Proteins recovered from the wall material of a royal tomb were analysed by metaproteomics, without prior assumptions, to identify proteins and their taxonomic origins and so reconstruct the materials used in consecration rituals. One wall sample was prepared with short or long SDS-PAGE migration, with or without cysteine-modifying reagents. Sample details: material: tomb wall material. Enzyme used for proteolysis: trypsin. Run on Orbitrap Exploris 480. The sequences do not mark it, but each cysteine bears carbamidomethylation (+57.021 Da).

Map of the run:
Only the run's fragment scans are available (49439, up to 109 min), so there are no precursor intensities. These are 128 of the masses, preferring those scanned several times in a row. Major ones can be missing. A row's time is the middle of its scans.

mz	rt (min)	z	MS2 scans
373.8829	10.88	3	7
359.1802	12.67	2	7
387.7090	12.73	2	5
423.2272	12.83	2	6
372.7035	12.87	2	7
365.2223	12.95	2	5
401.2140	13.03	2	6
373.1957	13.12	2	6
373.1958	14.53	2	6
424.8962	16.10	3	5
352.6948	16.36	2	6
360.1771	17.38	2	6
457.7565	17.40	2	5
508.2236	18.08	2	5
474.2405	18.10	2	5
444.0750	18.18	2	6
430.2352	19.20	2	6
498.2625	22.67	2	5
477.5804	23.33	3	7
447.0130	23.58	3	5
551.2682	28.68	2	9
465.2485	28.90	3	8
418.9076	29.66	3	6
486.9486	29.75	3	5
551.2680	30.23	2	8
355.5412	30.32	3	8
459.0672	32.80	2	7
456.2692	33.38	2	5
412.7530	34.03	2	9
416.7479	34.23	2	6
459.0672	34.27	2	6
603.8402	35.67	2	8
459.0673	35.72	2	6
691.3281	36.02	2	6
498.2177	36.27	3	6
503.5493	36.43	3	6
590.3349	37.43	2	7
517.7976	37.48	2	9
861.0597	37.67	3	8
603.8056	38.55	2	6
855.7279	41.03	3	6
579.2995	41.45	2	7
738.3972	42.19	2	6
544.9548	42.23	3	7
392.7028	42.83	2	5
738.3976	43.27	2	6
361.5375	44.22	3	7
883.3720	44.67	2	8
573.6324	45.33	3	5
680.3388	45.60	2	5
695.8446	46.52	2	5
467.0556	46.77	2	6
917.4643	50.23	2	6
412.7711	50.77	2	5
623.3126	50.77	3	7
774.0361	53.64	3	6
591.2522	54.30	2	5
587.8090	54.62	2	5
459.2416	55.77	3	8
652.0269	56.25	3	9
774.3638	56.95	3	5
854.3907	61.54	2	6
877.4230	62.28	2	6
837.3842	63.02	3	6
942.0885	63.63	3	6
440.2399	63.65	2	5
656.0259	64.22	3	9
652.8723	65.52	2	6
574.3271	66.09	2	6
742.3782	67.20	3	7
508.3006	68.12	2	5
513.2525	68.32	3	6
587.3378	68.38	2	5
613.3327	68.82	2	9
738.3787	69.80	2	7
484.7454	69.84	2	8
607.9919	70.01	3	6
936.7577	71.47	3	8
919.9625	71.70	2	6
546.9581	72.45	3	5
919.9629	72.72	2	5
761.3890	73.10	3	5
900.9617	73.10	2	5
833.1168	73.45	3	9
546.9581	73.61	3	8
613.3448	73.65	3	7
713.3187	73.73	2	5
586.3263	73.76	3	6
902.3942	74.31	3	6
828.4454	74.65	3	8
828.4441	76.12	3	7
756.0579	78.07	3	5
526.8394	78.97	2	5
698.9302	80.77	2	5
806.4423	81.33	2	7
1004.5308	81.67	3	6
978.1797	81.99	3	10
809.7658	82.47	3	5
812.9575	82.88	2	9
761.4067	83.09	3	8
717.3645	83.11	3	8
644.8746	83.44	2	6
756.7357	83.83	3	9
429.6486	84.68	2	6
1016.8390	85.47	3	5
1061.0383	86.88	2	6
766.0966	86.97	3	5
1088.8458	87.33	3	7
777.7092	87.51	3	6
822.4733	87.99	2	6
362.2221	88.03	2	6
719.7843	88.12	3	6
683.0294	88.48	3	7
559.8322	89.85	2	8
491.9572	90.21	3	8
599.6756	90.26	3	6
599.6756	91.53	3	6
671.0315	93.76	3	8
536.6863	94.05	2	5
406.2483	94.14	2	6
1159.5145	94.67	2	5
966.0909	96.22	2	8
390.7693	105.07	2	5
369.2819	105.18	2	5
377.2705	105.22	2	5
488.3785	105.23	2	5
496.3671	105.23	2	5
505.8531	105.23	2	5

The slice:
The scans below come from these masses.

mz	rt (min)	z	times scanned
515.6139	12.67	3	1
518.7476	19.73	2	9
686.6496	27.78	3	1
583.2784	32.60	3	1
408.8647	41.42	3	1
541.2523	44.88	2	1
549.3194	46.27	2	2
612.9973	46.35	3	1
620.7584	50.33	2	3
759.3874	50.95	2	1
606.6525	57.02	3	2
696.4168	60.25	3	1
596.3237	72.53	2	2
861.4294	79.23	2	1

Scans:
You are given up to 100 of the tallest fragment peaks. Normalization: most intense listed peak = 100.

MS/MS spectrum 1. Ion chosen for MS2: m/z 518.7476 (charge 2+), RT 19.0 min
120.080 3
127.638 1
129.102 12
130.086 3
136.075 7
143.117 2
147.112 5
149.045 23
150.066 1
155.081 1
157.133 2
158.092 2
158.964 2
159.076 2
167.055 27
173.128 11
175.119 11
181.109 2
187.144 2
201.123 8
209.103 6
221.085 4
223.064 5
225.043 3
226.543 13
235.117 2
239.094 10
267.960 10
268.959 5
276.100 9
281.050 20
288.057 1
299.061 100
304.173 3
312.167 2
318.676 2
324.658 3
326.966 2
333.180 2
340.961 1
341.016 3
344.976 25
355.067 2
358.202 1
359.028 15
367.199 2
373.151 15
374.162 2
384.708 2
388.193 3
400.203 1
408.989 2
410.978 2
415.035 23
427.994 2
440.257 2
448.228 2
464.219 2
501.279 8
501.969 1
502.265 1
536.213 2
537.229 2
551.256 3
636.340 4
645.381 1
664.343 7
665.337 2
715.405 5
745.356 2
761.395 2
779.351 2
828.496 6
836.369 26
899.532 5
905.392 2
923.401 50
Assignments:
* 276.10 = y2
* 373.15 = y3
* 536.21 = y4
* 779.35 = y6
* 836.37 = y7
* 923.40 = y8
* 201.12 = b2
* 501.28 = b5
* 664.34 = b6
* 761.40 = b7
* 905.39 = y8-H2O
* 173.13 = a2
* 388.19 = SGSR internal
* 136.08 = immonium Y
Proposed peptide: ISGSRYPPC
Chance of being right: 0.99

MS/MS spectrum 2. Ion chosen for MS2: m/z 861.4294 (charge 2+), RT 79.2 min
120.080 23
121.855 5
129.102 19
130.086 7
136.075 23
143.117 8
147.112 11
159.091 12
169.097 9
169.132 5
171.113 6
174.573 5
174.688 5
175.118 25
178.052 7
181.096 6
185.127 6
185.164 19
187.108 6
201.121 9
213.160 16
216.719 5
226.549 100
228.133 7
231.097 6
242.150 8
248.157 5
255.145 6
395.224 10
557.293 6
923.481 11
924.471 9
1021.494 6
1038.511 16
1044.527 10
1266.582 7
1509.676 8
Assignments:
* 147.11 = y1
* 248.16 = y2
* 395.22 = y3
* 923.48 = y9
* 1038.51 = y10
* 1509.68 = y14
* 213.16 = b2
* 129.10 = y1-H2O
* 130.09 = y1-NH3
* 1021.49 = y10-NH3
* 185.16 = a2
* 120.08 = immonium F
* 159.09 = immonium W
Proposed peptide: VIGNNWDGSDLGVFTK
Chance of being right: 0.90

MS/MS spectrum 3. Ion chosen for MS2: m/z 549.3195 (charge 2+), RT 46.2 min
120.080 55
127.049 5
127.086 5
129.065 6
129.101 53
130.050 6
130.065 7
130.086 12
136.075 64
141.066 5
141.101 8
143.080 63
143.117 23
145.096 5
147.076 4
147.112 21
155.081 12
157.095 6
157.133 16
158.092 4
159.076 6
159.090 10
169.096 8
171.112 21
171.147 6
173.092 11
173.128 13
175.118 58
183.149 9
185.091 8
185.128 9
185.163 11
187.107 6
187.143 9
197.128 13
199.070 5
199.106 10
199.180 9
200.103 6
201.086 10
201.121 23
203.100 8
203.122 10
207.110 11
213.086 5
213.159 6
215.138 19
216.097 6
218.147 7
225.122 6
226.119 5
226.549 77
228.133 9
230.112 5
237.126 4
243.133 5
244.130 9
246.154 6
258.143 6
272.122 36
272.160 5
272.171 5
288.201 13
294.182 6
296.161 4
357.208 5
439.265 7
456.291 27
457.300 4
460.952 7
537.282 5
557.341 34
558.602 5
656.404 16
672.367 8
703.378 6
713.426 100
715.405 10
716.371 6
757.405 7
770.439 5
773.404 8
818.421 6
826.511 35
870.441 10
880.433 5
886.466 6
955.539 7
Assignments:
* 175.12 = y1
* 246.15 = y2
* 456.29 = y4
* 557.34 = y5
* 656.40 = y6
* 713.43 = y7
* 826.51 = y8
* 143.08 = b2
* 272.12 = b3
* 158.09 = y1-NH3
* 439.27 = y4-NH3
* 244.13 = a3
* 258.14 = GVT internal
Proposed peptide: AAELGVTPLAR
Chance of being right: 0.99

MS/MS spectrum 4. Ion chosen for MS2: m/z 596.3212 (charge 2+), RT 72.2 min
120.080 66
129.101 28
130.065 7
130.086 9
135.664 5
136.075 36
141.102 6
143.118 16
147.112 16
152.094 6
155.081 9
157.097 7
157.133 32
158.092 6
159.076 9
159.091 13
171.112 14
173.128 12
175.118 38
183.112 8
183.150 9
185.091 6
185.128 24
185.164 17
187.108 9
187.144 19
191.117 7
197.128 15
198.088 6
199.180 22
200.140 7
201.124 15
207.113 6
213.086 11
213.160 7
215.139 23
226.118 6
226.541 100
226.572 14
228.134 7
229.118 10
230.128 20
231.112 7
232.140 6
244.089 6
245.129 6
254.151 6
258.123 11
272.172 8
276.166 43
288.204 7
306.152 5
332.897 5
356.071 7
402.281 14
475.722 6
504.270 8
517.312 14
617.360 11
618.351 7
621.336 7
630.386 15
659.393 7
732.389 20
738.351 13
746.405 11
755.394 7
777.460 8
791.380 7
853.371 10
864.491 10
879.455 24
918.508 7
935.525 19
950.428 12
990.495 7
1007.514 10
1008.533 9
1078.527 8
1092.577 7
Assignments:
* 175.12 = y1
* 276.17 = y2
* 617.36 = y5
* 732.39 = y6
* 879.46 = y7
* 1007.51 = y8
* 185.13 = b2
* 158.09 = y1-NH3
* 990.50 = y8-NH3
* 157.13 = a2
* 120.08 = immonium F
Proposed peptide: LAQFDILDTR
Chance of being right: 0.99

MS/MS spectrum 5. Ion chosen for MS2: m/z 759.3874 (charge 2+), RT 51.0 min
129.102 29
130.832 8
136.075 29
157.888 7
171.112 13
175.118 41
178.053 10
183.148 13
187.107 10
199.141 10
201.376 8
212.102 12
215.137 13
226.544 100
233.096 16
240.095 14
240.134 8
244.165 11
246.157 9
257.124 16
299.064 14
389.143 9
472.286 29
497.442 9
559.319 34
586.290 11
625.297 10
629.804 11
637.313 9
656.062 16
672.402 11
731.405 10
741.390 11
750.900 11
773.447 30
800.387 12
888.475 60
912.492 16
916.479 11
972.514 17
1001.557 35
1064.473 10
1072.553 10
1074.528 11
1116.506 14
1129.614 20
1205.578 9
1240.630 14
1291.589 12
Assignments:
* 175.12 = y1
* 472.29 = y4
* 559.32 = y5
* 672.40 = y6
* 773.45 = y7
* 888.48 = y8
* 1001.56 = y9
* 1129.61 = y10
* 389.14 = b3
* 233.10 = a2
Proposed peptide: MEQQLDTLSPVTR
Chance of being right: 0.99

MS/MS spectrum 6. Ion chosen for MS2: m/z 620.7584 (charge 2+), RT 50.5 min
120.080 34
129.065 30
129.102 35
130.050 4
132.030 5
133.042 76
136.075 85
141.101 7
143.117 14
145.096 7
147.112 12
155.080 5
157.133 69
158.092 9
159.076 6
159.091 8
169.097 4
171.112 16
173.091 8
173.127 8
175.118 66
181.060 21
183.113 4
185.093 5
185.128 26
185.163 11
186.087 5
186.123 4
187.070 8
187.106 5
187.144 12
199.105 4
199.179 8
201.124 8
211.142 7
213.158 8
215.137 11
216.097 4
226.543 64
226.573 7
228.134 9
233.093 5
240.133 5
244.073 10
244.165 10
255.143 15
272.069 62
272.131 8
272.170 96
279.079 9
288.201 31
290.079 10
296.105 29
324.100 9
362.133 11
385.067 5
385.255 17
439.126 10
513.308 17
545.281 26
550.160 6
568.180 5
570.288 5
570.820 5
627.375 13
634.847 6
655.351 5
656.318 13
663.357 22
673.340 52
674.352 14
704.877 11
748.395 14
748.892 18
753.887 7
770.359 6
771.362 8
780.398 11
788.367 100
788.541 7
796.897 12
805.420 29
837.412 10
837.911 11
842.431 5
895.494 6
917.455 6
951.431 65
Assignments:
* 175.12 = y1
* 272.17 = y2
* 385.26 = y3
* 545.28 = y4
* 673.34 = y5
* 788.37 = y6
* 951.43 = y7
* 130.05 = b1
* 290.08 = b2
* 158.09 = y1-NH3
* 255.14 = y2-NH3
* 656.32 = y5-NH3
* 770.36 = y6-H2O
* 272.07 = b2-H2O
* 550.16 = b4-H2O
* 439.13 = CYD internal
* 133.04 = immonium C(cam)
* 136.08 = immonium Y
Proposed peptide: [+42.0106]-SCYDQCLPR
Chance of being right: 0.99

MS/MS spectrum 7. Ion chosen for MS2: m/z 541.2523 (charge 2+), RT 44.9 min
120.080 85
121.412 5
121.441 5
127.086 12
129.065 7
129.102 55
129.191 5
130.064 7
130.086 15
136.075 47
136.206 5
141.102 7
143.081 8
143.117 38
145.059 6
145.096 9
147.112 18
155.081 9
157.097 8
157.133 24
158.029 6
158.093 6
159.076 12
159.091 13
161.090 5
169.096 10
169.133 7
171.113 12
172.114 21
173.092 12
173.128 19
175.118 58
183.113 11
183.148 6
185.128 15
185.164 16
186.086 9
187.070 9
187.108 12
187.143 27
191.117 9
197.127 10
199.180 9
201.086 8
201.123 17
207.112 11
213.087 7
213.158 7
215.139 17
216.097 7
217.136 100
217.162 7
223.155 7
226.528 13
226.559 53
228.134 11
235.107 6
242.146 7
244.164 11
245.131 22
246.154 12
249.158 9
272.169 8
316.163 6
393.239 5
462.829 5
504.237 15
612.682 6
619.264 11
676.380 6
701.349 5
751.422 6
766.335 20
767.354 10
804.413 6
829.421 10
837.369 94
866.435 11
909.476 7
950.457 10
Assignments:
* 175.12 = y1
* 246.15 = y2
* 504.24 = y4
* 619.26 = y5
* 766.34 = y6
* 837.37 = y7
* 950.46 = y8
* 245.13 = b2
* 316.16 = b3
* 158.09 = y1-NH3
* 217.14 = a2
* 120.08 = immonium F
Proposed peptide: MIAFN[+0.9840]EEAR
Chance of being right: 0.99

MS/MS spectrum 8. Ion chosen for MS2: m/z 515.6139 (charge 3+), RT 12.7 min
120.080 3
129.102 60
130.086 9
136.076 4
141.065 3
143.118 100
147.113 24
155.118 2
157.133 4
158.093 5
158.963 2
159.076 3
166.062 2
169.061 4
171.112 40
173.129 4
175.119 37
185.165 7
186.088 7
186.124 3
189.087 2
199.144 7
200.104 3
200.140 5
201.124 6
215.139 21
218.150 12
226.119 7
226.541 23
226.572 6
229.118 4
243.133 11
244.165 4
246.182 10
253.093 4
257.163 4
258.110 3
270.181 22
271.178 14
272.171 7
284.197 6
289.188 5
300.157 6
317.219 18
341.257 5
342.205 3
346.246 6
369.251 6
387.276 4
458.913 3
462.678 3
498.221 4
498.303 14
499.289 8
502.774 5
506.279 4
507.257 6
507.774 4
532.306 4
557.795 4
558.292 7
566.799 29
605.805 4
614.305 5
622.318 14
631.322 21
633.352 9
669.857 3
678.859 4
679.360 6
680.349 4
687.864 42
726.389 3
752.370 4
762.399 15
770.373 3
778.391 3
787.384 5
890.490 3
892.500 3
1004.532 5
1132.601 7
Assignments:
* 147.11 = y1
* 218.15 = y2
* 346.25 = y3
* 532.31 = y5
* 633.35 = y6
* 762.40 = y7
* 890.49 = y8
* 1004.53 = y9
* 502.77 = y9^2+
* 1132.60 = y11
* 566.80 = y11^2+
* 631.32 = y12^2+
* 687.86 = y13^2+
* 458.91 = y13^3+
* 171.11 = b2
* 284.20 = b3
* 507.26 = b10^2+
* 129.10 = y1-H2O
* 130.09 = y1-NH3
* 200.14 = y2-H2O
* 201.12 = y2-NH3
* 557.80 = y11-H2O^2+
* 558.29 = y11-NH3^2+
* 622.32 = y12-H2O^2+
* 678.86 = y13-H2O^2+
* 679.36 = y13-NH3^2+
* 143.12 = a2
* 158.09 = AN-CO internal
* 186.09 = AN internal
* 215.14 = LE-CO internal
* 243.13 = LE internal
* 258.11 = EGA internal
* 300.16 = LEG internal
Proposed peptide: AVLEGANKETADKAK
Chance of being right: 0.99

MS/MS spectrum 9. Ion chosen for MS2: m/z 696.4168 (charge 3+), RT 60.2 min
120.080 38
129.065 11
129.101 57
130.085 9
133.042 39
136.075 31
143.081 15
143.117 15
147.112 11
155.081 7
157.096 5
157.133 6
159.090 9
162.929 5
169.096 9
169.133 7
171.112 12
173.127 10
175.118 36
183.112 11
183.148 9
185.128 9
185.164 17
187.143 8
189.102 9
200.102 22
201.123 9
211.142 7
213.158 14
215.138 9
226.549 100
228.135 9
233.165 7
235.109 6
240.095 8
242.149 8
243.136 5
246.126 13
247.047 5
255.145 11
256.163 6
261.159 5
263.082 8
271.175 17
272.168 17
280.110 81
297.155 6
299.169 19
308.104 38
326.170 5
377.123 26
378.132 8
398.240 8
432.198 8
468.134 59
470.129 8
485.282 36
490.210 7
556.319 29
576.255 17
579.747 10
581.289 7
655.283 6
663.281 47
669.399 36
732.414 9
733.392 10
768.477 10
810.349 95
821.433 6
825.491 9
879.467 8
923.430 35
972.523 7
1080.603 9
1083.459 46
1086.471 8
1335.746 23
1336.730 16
Assignments:
* 175.12 = y1
* 485.28 = y5
* 556.32 = y6
* 669.40 = y7
* 768.48 = y8
* 825.49 = y9
* 1080.60 = y12
* 1335.75 = y15
* 732.41 = y16^2+
* 143.08 = b2
* 200.10 = b3
* 299.17 = b4
* 398.24 = b5
* 271.18 = a4
Proposed peptide: AAGVVLLKPASPGTGVIAGGPVR
Chance of being right: 0.98

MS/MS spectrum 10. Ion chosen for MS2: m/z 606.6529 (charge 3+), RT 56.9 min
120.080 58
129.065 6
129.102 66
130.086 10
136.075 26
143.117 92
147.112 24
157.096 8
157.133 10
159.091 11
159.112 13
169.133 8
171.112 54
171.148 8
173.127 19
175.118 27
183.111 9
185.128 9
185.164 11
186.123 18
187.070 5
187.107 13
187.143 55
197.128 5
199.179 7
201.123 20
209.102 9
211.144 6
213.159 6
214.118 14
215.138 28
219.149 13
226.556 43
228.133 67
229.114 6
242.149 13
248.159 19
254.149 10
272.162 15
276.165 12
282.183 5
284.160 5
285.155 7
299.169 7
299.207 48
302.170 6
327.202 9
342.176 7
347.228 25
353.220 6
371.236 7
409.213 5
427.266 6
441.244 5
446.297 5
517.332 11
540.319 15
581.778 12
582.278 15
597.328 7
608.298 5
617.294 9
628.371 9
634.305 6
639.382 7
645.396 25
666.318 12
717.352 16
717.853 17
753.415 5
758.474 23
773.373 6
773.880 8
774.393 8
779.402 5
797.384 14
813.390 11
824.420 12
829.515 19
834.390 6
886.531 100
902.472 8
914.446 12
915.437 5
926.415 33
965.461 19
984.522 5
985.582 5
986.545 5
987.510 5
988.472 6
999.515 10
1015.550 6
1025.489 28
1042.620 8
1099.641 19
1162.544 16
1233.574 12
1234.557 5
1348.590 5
Assignments:
* 175.12 = y1
* 634.31 = y5
* 797.38 = y6
* 926.42 = y7
* 1025.49 = y8
* 1162.54 = y9
* 581.78 = y9^2+
* 1233.57 = y10
* 617.29 = y10^2+
* 717.35 = y12^2+
* 824.42 = y14^2+
* 171.11 = b2
* 272.16 = b3
* 608.30 = y10-H2O^2+
* 254.15 = b3-H2O
* 143.12 = a2
* 284.16 = TIS-H2O internal
* 302.17 = TIS internal
* 136.08 = immonium Y
* 582.28 = y9^2+ isotope
* 717.85 = y12^2+ isotope
Proposed peptide: GITISIAHVEYQTE[+14.0157]SR
Chance of being right: 0.65

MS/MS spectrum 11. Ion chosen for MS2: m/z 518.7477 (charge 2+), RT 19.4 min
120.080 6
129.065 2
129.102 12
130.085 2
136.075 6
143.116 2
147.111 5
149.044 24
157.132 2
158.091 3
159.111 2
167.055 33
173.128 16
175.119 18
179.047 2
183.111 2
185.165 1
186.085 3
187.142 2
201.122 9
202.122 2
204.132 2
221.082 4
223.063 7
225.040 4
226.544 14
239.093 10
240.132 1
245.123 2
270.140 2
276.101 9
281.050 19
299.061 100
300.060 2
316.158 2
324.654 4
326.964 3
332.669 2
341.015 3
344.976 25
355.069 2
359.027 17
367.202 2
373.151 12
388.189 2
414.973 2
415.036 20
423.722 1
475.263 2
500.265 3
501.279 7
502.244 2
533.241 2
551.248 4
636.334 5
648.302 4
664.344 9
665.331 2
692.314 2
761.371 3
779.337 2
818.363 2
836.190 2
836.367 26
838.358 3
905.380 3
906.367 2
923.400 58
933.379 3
Same precursor as scan 1 and at about the same time. The peaks in common include that scan's b2, b5, b6, y2, y3, y6, y7 and y8.
Assignments:
* 179.05 = y1
* 276.10 = y2
* 373.15 = y3
* 692.31 = y5
* 779.34 = y6
* 836.37 = y7
* 923.40 = y8
* 201.12 = b2
* 501.28 = b5
* 664.34 = b6
* 332.67 = b6^2+
* 818.36 = y7-H2O
* 905.38 = y8-H2O
* 906.37 = y8-NH3
* 183.11 = b2-H2O
* 240.13 = b3-H2O
* 173.13 = a2
* 388.19 = SGSR internal
* 136.08 = immonium Y
Proposed peptide: ISGSRYPPC
Chance of being right: 0.99

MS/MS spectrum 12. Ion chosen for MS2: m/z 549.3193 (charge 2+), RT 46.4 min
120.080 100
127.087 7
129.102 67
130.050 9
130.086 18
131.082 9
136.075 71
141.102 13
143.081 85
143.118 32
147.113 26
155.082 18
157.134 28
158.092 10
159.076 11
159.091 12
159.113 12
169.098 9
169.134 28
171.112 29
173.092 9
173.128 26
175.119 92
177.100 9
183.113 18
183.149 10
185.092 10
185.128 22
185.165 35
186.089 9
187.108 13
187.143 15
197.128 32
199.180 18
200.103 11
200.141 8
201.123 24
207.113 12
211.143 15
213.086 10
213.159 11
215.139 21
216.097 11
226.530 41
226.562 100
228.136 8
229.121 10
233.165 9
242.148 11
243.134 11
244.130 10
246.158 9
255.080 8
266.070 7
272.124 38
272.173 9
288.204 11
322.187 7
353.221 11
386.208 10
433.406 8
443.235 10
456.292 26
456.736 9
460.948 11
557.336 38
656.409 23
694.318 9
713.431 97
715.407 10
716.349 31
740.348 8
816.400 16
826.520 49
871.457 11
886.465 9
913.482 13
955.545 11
Same precursor as scan 3 and at about the same time. Recurring here: that scan's b3, y1, y2, y4, y5, y6, y7 and y8.
Assignments:
* 175.12 = y1
* 246.16 = y2
* 456.29 = y4
* 557.34 = y5
* 656.41 = y6
* 713.43 = y7
* 826.52 = y8
* 955.55 = y9
* 143.08 = b2
* 272.12 = b3
* 158.09 = y1-NH3
* 244.13 = a3
Proposed peptide: AAELGVTPLAR
Chance of being right: 0.99

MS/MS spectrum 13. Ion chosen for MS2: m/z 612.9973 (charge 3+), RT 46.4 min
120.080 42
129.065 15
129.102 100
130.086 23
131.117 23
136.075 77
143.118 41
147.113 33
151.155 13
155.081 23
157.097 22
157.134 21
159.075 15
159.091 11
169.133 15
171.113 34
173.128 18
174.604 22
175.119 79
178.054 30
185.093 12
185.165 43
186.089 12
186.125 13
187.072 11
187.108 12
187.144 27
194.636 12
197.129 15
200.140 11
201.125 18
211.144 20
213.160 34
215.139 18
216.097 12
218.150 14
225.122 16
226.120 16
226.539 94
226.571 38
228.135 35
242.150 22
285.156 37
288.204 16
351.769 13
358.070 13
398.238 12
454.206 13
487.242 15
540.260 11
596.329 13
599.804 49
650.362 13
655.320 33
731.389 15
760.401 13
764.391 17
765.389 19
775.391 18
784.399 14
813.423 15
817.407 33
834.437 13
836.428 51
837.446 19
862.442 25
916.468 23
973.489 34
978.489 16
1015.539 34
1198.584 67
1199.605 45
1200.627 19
Assignments:
* 175.12 = y1
* 288.20 = y2
* 650.36 = y5
* 765.39 = y6
* 836.43 = y7
* 973.49 = y8
* 487.24 = y8^2+
* 1198.58 = y10
* 599.80 = y10^2+
* 784.40 = y13^2+
* 862.44 = y15^2+
* 171.11 = b2
* 398.24 = b4
* 775.39 = b14^2+
* 655.32 = y11-NH3^2+
* 143.12 = a2
* 285.16 = GVQ internal
* 136.08 = immonium Y
Proposed peptide: IGVQIQPQHADYAQIR
Chance of being right: 0.99

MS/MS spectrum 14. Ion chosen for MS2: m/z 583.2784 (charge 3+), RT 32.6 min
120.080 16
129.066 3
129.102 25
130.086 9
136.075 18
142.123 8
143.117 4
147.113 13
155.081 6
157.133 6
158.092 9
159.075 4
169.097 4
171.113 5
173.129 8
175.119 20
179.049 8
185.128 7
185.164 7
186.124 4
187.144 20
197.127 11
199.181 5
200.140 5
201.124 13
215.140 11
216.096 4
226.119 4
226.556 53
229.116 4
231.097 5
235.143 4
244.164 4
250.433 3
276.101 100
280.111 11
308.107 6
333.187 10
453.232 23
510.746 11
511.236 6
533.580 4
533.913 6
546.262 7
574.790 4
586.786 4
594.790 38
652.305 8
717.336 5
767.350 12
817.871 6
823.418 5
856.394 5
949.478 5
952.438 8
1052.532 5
Assignments:
* 175.12 = y1
* 333.19 = y3
* 453.23 = y8^2+
* 510.75 = y9^2+
* 546.26 = y10^2+
* 594.79 = y11^2+
* 652.31 = y12^2+
* 767.35 = y14^2+
* 817.87 = y15^2+
* 215.14 = b2
* 158.09 = y1-NH3
* 216.10 = y4-NH3^2+
* 197.13 = b2-H2O
* 187.14 = a2
* 120.08 = immonium F
Proposed peptide: ITTEDPAN[+0.9840]GFRPDTGR
Chance of being right: 0.98

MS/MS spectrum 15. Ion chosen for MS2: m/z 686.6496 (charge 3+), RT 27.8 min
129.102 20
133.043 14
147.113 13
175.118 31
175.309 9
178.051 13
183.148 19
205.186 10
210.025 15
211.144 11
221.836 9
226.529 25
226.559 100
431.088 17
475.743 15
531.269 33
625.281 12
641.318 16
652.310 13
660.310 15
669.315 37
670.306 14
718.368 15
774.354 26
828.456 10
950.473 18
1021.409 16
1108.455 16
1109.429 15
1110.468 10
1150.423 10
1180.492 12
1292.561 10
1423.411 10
Assignments:
* 175.12 = y1
* 531.27 = y4
* 660.31 = y5
* 774.35 = y6
* 1021.41 = y8
* 1108.46 = y9
* 1292.56 = y11
* 669.32 = b6
* 950.47 = b9
* 475.74 = b9^2+
* 641.32 = a6
* 133.04 = immonium C(cam)
Proposed peptide: RPCGPTPLASSCNEPCVR
Chance of being right: 0.90

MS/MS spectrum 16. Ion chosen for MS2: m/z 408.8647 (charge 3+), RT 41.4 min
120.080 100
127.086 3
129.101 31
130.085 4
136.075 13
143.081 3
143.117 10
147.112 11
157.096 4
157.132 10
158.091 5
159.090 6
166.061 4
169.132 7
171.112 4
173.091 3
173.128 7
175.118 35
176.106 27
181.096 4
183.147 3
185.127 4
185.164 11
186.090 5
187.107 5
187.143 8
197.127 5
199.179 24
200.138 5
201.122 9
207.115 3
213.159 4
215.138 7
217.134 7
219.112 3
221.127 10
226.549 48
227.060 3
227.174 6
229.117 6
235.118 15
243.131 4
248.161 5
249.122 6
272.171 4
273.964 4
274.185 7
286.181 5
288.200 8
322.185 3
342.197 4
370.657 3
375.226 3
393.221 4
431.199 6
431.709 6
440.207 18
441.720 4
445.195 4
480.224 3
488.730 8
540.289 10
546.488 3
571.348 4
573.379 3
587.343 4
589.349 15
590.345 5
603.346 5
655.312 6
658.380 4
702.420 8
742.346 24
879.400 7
Assignments:
* 175.12 = y1
* 322.19 = y2
* 393.22 = y3
* 540.29 = y4
* 655.31 = y5
* 742.35 = y6
* 879.40 = y7
* 440.21 = y7^2+
* 488.73 = y8^2+
* 249.12 = b2
* 158.09 = y1-NH3
* 431.20 = y7-H2O^2+
* 480.22 = y8-NH3^2+
* 221.13 = a2
* 120.08 = immonium F
Proposed peptide: FTPHSDFAFR
Chance of being right: 0.99

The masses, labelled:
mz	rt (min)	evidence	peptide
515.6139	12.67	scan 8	AVLEGANKETADKAK
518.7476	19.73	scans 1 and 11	ISGSRYPPC
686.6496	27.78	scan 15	RPCGPTPLASSCNEPCVR
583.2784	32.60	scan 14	ITTEDPAN[+0.9840]GFRPDTGR
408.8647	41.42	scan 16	FTPHSDFAFR
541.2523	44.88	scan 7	MIAFN[+0.9840]EEAR
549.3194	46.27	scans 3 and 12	AAELGVTPLAR
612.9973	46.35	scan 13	IGVQIQPQHADYAQIR
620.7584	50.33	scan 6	[+42.0106]-SCYDQCLPR
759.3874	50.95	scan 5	MEQQLDTLSPVTR
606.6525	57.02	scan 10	GITISIAHVEYQTE[+14.0157]SR (uncertain)
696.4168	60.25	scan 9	AAGVVLLKPASPGTGVIAGGPVR
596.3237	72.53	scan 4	LAQFDILDTR
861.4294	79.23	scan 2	VIGNNWDGSDLGVFTK